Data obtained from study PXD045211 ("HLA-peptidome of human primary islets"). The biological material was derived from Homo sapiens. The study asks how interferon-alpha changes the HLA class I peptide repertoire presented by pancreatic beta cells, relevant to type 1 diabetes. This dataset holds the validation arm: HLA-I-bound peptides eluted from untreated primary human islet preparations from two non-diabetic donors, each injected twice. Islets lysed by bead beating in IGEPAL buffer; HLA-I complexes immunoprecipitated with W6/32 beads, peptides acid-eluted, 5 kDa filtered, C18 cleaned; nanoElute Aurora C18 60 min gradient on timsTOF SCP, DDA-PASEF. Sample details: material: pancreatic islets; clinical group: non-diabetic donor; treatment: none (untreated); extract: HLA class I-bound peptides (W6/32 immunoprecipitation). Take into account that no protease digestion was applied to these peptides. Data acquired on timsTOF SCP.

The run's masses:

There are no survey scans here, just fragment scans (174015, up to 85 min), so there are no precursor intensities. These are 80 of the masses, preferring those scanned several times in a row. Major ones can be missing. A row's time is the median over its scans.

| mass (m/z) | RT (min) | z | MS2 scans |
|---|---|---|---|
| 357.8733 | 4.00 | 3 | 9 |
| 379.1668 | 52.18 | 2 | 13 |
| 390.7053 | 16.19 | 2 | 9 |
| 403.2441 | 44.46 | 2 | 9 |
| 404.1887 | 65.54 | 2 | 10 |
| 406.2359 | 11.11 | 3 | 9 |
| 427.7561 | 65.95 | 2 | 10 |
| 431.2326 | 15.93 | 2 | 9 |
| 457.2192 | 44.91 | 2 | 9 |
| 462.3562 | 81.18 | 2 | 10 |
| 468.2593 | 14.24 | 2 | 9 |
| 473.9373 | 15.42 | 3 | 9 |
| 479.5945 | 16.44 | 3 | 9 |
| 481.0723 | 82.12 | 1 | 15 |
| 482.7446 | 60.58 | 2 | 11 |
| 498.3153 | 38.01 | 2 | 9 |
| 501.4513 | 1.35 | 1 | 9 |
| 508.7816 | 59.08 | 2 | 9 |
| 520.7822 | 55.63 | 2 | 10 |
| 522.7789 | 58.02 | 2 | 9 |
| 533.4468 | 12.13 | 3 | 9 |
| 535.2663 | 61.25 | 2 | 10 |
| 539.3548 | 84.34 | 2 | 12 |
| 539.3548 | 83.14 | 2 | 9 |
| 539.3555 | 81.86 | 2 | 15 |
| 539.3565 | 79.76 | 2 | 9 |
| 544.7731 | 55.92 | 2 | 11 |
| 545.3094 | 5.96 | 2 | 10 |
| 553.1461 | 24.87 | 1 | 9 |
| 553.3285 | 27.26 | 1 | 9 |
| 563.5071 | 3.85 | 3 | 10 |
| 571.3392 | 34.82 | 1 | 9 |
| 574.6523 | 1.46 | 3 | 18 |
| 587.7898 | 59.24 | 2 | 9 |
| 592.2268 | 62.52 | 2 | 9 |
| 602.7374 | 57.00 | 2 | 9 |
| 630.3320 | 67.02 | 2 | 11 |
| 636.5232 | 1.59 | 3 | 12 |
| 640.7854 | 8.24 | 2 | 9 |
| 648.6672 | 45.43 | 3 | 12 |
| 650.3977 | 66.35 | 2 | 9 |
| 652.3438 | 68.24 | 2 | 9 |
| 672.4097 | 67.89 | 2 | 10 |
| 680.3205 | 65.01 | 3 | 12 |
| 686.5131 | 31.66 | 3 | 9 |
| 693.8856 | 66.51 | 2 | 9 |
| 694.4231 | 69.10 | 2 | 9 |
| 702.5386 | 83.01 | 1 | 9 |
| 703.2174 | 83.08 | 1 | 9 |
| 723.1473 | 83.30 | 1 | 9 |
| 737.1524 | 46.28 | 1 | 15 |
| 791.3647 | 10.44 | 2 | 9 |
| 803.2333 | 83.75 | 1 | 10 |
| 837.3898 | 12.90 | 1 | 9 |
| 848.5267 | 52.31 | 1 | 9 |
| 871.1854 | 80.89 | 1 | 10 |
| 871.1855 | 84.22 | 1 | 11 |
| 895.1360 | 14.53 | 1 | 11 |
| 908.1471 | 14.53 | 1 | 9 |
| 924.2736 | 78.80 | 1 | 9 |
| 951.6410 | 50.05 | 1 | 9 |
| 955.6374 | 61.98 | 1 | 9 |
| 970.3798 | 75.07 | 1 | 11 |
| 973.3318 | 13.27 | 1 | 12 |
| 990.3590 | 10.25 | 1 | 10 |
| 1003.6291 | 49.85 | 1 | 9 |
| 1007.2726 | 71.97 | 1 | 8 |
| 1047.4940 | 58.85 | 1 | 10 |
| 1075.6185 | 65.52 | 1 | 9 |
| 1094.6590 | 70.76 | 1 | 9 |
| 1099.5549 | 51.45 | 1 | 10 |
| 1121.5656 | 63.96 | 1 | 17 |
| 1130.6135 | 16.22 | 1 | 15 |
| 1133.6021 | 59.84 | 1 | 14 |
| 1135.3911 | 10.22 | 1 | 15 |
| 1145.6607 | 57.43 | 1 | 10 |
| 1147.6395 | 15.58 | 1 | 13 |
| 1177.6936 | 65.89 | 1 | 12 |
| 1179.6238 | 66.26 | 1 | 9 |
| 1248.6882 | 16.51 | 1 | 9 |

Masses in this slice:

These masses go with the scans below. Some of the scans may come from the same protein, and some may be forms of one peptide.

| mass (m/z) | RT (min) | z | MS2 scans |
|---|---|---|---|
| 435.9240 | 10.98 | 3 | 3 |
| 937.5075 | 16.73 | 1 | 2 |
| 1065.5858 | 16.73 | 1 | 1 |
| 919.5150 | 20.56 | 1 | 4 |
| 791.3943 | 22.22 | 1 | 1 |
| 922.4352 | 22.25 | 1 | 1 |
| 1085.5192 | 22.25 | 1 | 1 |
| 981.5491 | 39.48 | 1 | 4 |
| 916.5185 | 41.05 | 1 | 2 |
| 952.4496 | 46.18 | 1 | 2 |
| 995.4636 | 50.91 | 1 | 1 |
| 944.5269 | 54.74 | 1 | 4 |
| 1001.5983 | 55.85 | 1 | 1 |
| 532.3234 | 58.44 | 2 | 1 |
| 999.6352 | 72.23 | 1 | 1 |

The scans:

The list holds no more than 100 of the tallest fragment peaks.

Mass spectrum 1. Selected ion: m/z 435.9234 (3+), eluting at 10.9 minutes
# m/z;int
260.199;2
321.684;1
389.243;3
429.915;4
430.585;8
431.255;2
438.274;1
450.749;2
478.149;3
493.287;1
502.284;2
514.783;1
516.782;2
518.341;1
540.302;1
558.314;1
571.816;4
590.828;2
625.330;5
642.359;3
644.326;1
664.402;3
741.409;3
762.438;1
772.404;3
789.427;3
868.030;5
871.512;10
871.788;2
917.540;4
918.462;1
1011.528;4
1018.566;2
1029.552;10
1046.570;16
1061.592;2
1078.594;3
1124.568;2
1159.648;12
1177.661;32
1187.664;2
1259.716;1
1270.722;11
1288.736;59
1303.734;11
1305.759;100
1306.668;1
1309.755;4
Identified fragments:
y2: 260.20
b5++: 321.68
y3: 389.24
precursor-H2O+++: 429.92
b7-NH3++: 450.75
b8-H2O++: 514.78
b9-NH3++: 571.82
b5-NH3: 625.33
b5: 642.36
y5: 664.40
b6-NH3: 772.40
b6: 789.43
a8: 1018.57
b8-NH3: 1029.55
b8: 1046.57
y8: 1078.59
b9: 1159.65
y9: 1177.66
precursor: 1305.76
Rank 1: KVREEFKELK - 99%

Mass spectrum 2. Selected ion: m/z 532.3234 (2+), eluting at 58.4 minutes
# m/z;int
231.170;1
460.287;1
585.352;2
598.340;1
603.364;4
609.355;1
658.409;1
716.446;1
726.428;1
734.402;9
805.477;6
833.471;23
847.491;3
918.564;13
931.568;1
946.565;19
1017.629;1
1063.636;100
Identified fragments:
y2: 231.17
b5-H2O: 585.35
y5: 598.34
b5: 603.36
y6: 726.43
b6: 734.40
a7: 805.48
b7: 833.47
a8: 918.56
b8: 946.57
precursor: 1063.64
Rank 1: [Gln->pyro-Glu]-QLLKHMVLV - 99%

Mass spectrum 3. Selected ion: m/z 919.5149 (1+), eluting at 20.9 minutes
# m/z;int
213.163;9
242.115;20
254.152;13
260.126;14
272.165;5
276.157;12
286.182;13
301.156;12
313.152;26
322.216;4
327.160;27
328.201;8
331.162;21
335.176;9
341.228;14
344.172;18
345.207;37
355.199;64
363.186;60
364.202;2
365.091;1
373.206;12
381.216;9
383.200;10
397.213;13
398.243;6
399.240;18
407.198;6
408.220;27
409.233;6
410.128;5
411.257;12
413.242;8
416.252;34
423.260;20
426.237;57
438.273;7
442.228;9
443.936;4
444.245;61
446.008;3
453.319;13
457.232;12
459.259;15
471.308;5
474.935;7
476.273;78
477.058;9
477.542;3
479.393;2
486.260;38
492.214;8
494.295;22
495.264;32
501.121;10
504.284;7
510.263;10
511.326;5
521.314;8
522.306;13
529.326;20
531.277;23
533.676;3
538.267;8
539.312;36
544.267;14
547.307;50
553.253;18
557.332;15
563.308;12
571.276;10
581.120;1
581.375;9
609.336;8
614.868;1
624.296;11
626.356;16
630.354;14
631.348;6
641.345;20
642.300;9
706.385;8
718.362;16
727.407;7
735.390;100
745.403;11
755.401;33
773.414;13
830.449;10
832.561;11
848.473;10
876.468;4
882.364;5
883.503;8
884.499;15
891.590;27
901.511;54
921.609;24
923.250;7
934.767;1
Identified fragments:
int. STA-H2O: 242.12
int. STA: 260.13
b3: 272.17
y2: 276.16
int. TAL: 286.18
b4-H2O: 355.20
y3: 363.19
b4: 373.21
a5: 416.25
b5-H2O: 426.24
b5: 444.25
y4: 476.27
b6-H2O: 539.31
y5: 547.31
b6: 557.33
b7-H2O: 626.36
y6-H2O: 630.35
y6-H2O M+1: 631.35
y7-NH3: 718.36
y7: 735.39
a8: 745.40
b8-H2O: 755.40
b8: 773.41
y8-H2O: 830.45
y8: 848.47
precursor-H2O: 901.51
Rank 1: ALSTALSEK - 99%

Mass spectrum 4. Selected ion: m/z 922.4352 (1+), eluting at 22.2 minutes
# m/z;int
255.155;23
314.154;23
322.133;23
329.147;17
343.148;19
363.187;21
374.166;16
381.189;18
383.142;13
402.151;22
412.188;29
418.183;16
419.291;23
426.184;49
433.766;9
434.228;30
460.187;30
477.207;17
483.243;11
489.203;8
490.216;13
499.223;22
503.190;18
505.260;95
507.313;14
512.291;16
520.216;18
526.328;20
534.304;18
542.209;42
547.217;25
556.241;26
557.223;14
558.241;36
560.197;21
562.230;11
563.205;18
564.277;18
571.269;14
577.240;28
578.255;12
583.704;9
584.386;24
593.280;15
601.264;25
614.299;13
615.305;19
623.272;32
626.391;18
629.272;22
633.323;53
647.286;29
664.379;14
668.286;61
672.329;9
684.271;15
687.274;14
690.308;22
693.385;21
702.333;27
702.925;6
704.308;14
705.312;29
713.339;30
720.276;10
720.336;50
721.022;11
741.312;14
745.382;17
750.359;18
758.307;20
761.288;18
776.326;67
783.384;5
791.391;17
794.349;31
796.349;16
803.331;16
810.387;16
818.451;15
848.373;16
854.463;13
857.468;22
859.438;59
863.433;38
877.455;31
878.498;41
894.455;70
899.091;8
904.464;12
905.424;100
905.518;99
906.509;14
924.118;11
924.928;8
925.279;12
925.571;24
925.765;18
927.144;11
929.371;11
Identified fragments:
int. SQAS: 374.17
b4: 418.18
y4: 434.23
b5: 489.20
y5: 505.26
b6-H2O: 558.24
y6-H2O: 615.31
b7-H2O: 629.27
y6: 633.32
b7: 647.29
y7-H2O: 702.33
y7: 720.34
b8-H2O: 758.31
b8: 776.33
y8: 791.39
precursor-NH3: 905.42
Rank 1: MASQASAEK - 99%

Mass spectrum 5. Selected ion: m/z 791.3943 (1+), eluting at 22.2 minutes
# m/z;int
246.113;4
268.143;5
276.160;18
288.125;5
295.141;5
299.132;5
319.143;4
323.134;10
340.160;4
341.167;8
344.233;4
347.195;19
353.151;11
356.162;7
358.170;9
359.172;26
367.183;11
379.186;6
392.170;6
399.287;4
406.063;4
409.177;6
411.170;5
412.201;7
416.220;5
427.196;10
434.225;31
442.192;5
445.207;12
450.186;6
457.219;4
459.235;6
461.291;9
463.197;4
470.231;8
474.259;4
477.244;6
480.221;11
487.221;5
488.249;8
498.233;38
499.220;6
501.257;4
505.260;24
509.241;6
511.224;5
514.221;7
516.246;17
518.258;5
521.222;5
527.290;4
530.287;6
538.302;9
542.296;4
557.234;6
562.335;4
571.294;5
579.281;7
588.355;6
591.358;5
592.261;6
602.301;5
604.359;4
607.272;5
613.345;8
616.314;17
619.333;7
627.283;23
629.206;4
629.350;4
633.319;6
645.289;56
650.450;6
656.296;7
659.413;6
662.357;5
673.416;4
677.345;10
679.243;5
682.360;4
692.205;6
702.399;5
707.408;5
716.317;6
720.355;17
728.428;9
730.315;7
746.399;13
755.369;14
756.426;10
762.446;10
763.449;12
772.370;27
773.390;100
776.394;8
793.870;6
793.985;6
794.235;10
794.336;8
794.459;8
Compared with scan 4, this peptide measures about 131.04 Da lighter. The peaks in common include scan 4's y4, y5 and y6. Moved by the same mass: that scan's b5 to 358.17 (b4 here), b7 to 516.25 (b6 here), b8 to 645.29 (b7 here).
Identified fragments:
y2: 276.16
int. SAE: 288.13
b4-H2O: 340.16
y3: 347.20
b4: 358.17
y4-H2O: 416.22
b5-H2O: 427.20
y4: 434.23
b5: 445.21
y5-NH3: 488.25
b6-H2O: 498.23
b6-NH3: 499.22
y5: 505.26
b6: 516.25
b7-H2O: 627.28
y6: 633.32
b7: 645.29
y7: 720.36
precursor-H2O: 773.39
Rank 1: ASQASAEK - 99%

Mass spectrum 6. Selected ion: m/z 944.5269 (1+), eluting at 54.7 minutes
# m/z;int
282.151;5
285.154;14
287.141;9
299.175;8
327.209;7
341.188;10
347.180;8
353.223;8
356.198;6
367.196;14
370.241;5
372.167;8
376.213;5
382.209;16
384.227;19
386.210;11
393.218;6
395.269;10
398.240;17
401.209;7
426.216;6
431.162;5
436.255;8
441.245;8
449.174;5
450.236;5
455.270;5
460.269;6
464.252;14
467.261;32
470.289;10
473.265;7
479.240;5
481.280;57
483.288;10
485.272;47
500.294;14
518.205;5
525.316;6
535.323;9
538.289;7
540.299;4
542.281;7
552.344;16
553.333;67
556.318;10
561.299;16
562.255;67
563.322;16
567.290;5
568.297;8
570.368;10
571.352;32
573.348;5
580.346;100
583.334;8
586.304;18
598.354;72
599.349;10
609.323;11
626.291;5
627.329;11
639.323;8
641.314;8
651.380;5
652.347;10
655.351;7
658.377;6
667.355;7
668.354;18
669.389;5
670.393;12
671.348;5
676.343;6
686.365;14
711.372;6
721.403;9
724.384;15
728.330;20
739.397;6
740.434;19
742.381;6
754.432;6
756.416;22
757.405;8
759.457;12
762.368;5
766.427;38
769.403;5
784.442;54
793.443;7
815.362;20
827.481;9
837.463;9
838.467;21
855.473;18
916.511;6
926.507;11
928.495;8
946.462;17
Identified fragments:
b3: 285.15
int. QVV: 327.21
y3: 347.18
b4-NH3: 367.20
b4: 384.23
y4: 460.27
b5-H2O: 467.26
b5: 485.27
int. VTIW: 500.29
y5: 561.30
a6: 570.37
b6-H2O: 580.35
b6: 598.35
b6 M+1: 599.35
y7: 759.46
b7-H2O: 766.43
b7: 784.44
a8: 827.48
b8-H2O: 837.46
b8-NH3: 838.47
b8: 855.47
precursor-H2O: 926.51
Rank 1: GQVVTIWAA - 99%

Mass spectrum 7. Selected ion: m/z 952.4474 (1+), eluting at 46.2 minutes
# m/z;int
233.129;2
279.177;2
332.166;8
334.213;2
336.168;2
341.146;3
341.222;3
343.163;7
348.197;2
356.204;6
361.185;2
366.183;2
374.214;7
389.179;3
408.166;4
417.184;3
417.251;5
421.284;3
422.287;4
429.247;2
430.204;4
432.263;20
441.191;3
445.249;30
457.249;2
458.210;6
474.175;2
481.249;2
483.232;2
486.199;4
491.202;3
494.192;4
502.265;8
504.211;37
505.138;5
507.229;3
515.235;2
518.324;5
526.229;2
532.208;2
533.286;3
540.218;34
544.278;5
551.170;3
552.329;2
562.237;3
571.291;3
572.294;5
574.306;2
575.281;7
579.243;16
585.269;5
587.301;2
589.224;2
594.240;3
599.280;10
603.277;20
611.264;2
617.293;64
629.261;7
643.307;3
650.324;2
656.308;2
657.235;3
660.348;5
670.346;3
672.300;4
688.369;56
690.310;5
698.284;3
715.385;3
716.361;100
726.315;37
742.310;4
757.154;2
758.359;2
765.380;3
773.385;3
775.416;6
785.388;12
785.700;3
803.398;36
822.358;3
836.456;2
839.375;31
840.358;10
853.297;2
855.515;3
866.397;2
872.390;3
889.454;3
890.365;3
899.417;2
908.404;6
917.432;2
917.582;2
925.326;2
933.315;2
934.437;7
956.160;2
Identified fragments:
int. PYA: 332.17
y3: 336.17
int. AGDV: 343.16
b3: 374.21
int. PYAG: 389.18
a4: 417.25
b4: 445.25
b5: 502.27
int. PYAGD: 504.21
y6: 579.24
b6-H2O: 599.28
int. PYAGDV: 603.28
b6: 617.29
a7: 688.37
b7: 716.36
y7: 742.31
b8-H2O: 785.39
b8: 803.40
y8: 839.38
precursor-H2O: 934.44
Rank 1: LPYAGDVSM - 99%

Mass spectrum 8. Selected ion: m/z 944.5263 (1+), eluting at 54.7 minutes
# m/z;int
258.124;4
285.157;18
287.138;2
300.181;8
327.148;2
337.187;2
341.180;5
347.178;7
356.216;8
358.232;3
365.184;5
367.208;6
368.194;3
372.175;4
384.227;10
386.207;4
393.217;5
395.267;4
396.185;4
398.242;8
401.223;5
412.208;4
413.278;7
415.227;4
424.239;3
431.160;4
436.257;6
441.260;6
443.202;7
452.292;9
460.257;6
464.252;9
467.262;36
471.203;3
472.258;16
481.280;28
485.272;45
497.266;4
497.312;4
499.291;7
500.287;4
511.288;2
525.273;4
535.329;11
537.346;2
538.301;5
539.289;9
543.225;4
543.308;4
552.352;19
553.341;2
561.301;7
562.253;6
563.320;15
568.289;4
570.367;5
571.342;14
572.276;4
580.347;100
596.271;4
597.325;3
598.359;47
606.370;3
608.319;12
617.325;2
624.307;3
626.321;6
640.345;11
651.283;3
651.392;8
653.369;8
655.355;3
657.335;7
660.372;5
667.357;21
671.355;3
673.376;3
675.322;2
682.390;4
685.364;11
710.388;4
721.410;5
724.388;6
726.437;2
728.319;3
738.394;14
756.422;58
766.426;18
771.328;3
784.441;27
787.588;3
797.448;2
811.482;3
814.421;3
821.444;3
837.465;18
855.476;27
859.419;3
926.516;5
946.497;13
Same precursor as scan 6 and at about the same time. The peaks in common include scan 6's b4, b5, b6, b7, b8, y3, y4 and y5.
Identified fragments:
int. WA: 258.12
b3: 285.16
y3: 347.18
b4: 384.23
int. TIW: 401.22
int. VVTI: 413.28
y4: 460.26
b5-H2O: 467.26
int. TIWA: 472.26
b5: 485.27
int. VTIW: 500.29
y5: 561.30
a6: 570.37
b6-H2O: 580.35
b6: 598.36
y6: 660.37
b7-H2O: 766.43
b7: 784.44
b8-H2O: 837.47
b8: 855.48
precursor-H2O: 926.52
Rank 1: GQVVTIWAA - 99%

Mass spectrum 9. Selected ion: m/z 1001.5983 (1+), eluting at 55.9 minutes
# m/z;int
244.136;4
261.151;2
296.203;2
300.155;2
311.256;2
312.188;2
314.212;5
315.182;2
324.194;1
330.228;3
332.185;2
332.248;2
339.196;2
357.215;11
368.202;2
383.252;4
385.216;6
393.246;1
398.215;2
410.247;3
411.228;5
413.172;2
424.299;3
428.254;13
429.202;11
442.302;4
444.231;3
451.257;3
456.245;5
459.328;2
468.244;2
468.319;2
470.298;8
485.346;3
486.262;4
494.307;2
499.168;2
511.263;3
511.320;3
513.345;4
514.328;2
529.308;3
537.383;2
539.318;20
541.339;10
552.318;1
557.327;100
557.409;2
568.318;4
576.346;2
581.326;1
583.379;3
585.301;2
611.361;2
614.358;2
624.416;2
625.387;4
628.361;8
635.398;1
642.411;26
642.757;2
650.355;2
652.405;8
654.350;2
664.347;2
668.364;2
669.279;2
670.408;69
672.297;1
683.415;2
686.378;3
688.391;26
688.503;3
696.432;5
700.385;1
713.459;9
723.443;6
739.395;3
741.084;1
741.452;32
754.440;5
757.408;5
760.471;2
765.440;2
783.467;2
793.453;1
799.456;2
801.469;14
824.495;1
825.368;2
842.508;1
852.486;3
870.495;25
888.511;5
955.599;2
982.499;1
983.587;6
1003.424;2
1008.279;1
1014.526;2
Identified fragments:
y2: 261.15
int. DLA: 300.16
b3: 314.21
y3: 332.19
int. LKD: 357.22
b4-H2O: 424.30
int. KDLA: 428.25
int. DLAE: 429.20
b4: 442.30
int. LLKD: 470.30
b5-H2O: 539.32
b5: 557.33
a6: 642.41
b6-H2O: 652.41
b6: 670.41
y6: 688.39
a7: 713.46
b7-H2O: 723.44
b7: 741.45
y7-H2O: 783.47
y7: 801.47
a8: 842.51
b8-H2O: 852.49
b8: 870.50
precursor-H2O: 983.59
Rank 1: SLLKDLAEI - 95%

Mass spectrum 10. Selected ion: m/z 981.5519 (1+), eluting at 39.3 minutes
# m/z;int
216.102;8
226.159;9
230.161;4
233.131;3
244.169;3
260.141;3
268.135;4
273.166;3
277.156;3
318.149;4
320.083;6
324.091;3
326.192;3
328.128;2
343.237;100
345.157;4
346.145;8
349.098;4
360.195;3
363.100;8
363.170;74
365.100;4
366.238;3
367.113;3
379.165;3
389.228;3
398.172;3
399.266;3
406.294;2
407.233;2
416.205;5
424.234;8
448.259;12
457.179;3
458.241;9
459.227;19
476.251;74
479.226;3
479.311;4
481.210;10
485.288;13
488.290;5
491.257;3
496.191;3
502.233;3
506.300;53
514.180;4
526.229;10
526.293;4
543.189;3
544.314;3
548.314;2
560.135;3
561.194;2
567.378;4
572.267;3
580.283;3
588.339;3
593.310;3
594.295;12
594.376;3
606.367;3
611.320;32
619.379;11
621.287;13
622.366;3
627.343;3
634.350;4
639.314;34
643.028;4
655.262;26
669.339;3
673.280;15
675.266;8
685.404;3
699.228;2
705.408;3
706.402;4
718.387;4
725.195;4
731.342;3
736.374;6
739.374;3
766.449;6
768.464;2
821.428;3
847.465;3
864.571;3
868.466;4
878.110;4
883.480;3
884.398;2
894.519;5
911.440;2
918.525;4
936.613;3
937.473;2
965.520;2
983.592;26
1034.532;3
Identified fragments:
b2: 216.10
int. PK: 226.16
int. LY: 277.16
y3: 343.24
b3: 363.17
a4: 448.26
b4-H2O: 458.24
b4-NH3: 459.23
b4: 476.25
y4-H2O: 488.29
y4: 506.30
a5: 611.32
y5: 619.38
b5-H2O: 621.29
b5: 639.31
b6: 736.37
y6: 766.45
b7-NH3: 847.47
y7: 894.52
Rank 1: SQFLYPKV - 99%

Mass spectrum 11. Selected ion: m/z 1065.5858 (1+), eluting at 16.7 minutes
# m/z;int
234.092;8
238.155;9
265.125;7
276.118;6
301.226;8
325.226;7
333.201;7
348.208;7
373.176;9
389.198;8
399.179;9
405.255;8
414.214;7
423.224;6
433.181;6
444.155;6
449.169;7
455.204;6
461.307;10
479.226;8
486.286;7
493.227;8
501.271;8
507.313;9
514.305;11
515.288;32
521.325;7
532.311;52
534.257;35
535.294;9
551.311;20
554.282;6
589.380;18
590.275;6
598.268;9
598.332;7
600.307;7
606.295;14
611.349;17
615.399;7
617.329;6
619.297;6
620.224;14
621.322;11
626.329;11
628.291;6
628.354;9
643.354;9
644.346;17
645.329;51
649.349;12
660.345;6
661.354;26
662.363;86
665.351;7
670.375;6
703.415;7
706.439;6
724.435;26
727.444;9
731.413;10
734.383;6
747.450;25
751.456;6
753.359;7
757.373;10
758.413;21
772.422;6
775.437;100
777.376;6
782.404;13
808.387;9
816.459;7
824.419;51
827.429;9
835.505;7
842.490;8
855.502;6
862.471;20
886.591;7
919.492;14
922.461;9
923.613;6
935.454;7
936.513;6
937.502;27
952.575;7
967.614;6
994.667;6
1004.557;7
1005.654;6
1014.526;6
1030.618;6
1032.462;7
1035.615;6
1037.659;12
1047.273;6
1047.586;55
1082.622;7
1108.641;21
Identified fragments:
b3: 405.26
y5-H2O: 514.31
y5-NH3: 515.29
y5: 532.31
int. LYEQ: 534.26
b5-H2O: 644.35
b5-NH3: 645.33
y6: 661.35
a6: 747.45
b6-NH3: 758.41
b6: 775.44
y7: 824.42
b7: 862.47
b8: 919.49
y8: 937.50
precursor-H2O: 1047.59
Rank 1: KLYEQLSGK - 90%

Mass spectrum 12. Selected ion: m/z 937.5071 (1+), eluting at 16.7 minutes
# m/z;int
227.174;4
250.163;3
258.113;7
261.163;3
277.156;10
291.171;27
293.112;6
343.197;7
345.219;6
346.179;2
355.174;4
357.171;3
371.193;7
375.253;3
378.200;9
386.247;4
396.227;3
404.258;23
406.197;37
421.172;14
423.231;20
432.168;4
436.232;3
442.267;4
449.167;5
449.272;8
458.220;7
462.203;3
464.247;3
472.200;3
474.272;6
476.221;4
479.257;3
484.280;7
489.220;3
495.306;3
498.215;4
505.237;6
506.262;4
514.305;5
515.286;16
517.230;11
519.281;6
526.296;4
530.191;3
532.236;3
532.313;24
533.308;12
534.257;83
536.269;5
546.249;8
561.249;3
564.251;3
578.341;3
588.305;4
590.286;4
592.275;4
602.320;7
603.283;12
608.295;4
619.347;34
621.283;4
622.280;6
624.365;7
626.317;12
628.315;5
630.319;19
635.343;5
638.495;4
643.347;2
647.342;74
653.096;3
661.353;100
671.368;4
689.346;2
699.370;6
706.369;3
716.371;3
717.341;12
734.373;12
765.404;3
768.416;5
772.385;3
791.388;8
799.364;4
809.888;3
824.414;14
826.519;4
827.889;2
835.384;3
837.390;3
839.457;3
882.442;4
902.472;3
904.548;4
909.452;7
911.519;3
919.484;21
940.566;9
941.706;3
Relative to scan 11, the neutral mass is about 128.08 Da lighter. Recurring here: scan 11's y5, y6 and y7.
Identified fragments:
int. EQ: 258.11
b2: 277.16
y3: 291.17
int. YE: 293.11
int. EQL: 371.19
a3: 378.20
y4-H2O: 386.25
y4: 404.26
b3: 406.20
int. YEQ: 421.17
int. EQLS: 458.22
a4: 506.26
y5-H2O: 514.31
y5-NH3: 515.29
b4-NH3: 517.23
y5: 532.31
y5 M+1: 533.31
b4: 534.26
a5: 619.35
b5-NH3: 630.32
y6-H2O: 643.35
b5: 647.34
y6: 661.35
a6: 706.37
b6-H2O: 716.37
b6-NH3: 717.34
b6: 734.37
b7: 791.39
y7: 824.41
precursor-H2O: 919.48
Rank 1: LYEQLSGK - 99%

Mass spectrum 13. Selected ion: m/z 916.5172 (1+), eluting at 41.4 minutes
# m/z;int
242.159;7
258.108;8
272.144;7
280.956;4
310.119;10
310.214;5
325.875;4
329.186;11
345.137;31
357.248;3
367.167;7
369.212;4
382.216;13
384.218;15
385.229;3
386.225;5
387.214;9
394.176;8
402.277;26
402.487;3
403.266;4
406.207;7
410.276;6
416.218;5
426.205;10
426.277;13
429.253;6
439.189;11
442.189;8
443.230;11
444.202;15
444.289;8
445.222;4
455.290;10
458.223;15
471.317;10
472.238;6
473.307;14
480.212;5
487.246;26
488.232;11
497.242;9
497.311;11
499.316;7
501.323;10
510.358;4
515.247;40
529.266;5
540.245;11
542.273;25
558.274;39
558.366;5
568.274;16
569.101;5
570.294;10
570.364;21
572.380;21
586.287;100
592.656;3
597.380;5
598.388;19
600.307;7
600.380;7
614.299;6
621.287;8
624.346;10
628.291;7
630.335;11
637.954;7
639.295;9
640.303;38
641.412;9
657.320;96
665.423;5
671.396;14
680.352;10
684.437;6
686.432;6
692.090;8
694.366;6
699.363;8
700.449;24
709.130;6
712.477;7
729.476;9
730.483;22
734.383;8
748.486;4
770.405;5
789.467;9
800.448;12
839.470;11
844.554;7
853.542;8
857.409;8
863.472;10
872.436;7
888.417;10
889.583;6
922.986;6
Identified fragments:
b3: 345.14
y4: 402.28
a4: 416.22
b4-H2O: 426.21
b4: 444.20
y5: 473.31
a5: 487.25
b5-H2O: 497.24
b5: 515.25
b6-H2O: 568.27
y6: 572.38
b6: 586.29
b7-H2O: 639.30
b7-NH3: 640.30
b7: 657.32
y7: 700.45
b8: 770.41
Rank 1: SEQVAAALK - 99%

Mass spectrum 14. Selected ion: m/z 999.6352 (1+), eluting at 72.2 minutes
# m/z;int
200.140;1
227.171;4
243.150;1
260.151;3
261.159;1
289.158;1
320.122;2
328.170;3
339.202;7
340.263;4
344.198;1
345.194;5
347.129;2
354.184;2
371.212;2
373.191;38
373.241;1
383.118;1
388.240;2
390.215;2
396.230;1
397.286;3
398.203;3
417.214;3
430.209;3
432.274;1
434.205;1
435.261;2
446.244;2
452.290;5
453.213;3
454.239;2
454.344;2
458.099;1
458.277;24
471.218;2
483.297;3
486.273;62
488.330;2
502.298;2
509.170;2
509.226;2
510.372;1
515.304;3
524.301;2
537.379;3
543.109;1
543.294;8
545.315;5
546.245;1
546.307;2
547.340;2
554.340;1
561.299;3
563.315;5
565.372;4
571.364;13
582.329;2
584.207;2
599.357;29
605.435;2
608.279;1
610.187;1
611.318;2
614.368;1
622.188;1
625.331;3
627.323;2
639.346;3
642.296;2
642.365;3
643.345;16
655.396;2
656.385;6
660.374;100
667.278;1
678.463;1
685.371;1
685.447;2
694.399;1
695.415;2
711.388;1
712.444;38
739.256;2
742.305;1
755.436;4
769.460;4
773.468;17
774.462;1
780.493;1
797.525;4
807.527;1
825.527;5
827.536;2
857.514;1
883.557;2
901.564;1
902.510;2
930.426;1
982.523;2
Identified fragments:
b2: 227.17
int. LPQ: 339.20
b3: 340.26
int. PQF: 373.19
y4: 435.26
int. QFLG: 446.24
int. LLPQ: 452.29
int. LPQF: 486.27
a5: 537.38
int. PQFLG: 543.29
y5: 563.32
b5: 565.37
y6-NH3: 643.35
y6: 660.37
b6-NH3: 695.42
b6: 712.44
y7: 773.47
y7 M+1: 774.46
a7: 797.53
b7-H2O: 807.53
b7: 825.53
Rank 1: ILLPQFLGV - 99%

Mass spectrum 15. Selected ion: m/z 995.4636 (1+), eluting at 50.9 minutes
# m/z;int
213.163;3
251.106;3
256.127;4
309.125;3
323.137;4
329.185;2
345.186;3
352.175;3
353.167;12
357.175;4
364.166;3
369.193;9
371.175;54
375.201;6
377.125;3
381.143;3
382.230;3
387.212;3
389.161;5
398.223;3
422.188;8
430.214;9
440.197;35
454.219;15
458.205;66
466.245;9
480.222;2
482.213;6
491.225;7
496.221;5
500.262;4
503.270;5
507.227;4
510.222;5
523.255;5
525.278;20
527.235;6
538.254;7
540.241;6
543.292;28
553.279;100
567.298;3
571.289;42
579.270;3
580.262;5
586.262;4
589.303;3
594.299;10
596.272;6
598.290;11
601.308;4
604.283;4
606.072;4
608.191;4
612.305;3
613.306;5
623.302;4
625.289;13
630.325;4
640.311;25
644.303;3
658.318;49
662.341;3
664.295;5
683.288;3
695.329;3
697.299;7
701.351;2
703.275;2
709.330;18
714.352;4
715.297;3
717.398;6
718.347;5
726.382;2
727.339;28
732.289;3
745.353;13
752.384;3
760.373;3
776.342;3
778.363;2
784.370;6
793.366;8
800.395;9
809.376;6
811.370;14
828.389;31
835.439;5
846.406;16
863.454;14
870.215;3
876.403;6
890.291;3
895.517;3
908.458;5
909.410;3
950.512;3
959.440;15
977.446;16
Identified fragments:
y2: 251.11
b3: 371.18
a4: 430.21
b4-H2O: 440.20
b4: 458.21
y5: 538.25
a5: 543.29
b5-H2O: 553.28
b5: 571.29
y6: 625.29
a6: 630.33
b6-H2O: 640.31
b6: 658.32
b7-H2O: 727.34
b7: 745.35
y7-H2O: 793.37
y7: 811.37
b8-H2O: 828.39
b8: 846.41
precursor-H2O: 977.45
Rank 1: SPWSISSTM - 99%

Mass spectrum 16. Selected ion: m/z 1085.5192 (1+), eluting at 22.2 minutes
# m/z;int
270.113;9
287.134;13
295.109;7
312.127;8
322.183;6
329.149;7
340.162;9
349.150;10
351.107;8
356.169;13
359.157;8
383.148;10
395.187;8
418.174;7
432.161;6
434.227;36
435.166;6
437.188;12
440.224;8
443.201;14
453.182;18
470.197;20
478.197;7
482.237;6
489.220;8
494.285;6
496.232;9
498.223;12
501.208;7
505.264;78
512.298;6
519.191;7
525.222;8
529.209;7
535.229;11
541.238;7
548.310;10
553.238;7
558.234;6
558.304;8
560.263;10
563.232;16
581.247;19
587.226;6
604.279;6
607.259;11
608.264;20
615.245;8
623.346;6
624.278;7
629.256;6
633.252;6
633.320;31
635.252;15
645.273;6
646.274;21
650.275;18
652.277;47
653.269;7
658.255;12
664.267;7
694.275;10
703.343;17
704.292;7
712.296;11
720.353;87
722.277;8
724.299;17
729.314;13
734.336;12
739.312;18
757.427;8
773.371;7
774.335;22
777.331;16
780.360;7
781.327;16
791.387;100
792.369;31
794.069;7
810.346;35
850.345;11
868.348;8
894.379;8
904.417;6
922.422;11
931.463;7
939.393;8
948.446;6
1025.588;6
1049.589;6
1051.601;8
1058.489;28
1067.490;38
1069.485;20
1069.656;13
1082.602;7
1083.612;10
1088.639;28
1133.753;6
Relative to scan 4, this peptide measures about 163.08 Da heavier. Recurring here: that scan's y4, y5, y6, y7 and y8. Shifted by that mass: scan 4's b5 to 652.28 (b6 here), b8 to 939.39 (b9 here).
Identified fragments:
int. ASQ: 287.13
b2: 295.11
int. ASAE: 359.16
int. MASQ: 418.17
y4: 434.23
b4: 453.18
y5: 505.26
a5: 553.24
b5-H2O: 563.23
b5: 581.25
a6: 624.28
y6: 633.32
b6-NH3: 635.25
b6: 652.28
b6 M+1: 653.27
y7-NH3: 703.34
y7: 720.35
b7-NH3: 722.28
b7: 739.31
y8-H2O: 773.37
y8: 791.39
b8: 810.35
y9-H2O: 904.42
y9: 922.42
b9: 939.39
precursor-H2O: 1067.49
Rank 1: YMASQASAEK - 90%

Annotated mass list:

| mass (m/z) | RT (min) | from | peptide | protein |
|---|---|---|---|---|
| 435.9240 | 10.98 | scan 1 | KVREEFKELK | LMNA |
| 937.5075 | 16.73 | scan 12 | LYEQLSGK | PEBP1 |
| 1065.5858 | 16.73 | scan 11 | KLYEQLSGK | PEBP1 |
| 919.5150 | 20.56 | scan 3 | ALSTALSEK | LMNA |
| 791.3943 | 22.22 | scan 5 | ASQASAEK | GTF2B |
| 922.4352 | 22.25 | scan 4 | MASQASAEK | GTF2B |
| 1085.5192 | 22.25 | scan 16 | YMASQASAEK | GTF2B |
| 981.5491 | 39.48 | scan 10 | SQFLYPKV | JUND |
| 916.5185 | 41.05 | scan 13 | SEQVAAALK | JUND |
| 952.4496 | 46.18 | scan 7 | LPYAGDVSM | SERPINB2 |
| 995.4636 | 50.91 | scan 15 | SPWSISSTM | SERPINB2 |
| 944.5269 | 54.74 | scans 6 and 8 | GQVVTIWAA | LMNA |
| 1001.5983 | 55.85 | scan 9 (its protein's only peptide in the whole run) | SLLKDLAEI | KIF5B (rests on one peptide) |
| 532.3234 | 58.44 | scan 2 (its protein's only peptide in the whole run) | [Gln->pyro-Glu]-QLLKHMVLV | ABCC8 (rests on one peptide) |
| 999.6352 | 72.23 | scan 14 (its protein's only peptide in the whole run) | ILLPQFLGV | TSPAN15 (rests on one peptide) |

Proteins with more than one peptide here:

- Scans 1, 3, 6 and 8: 3 peptides of Prelamin-A/C (LMNA, P02545). These scans cover residues 108-117, 147-155 and 492-500 of its 664 residues.
- Scans 4, 5 and 16: 3 peptides of Transcription initiation factor IIB (GTF2B, Q00403). These scans cover residues 259-268 of its 316 residues.
- Scans 7 and 15: 2 peptides of Plasminogen activator inhibitor 2 (SERPINB2, P05120). These scans cover residues 31-39 and 256-264 of its 415 residues.
- Scans 10 and 13: 2 peptides of Transcription factor JunD (JUND, P17535). These scans cover residues 55-63 and 121-128 of its 347 residues.
- Scans 11 and 12: 2 peptides of Phosphatidylethanolamine-binding protein 1 (PEBP1, P30086). These scans cover residues 179-187 of its 187 residues.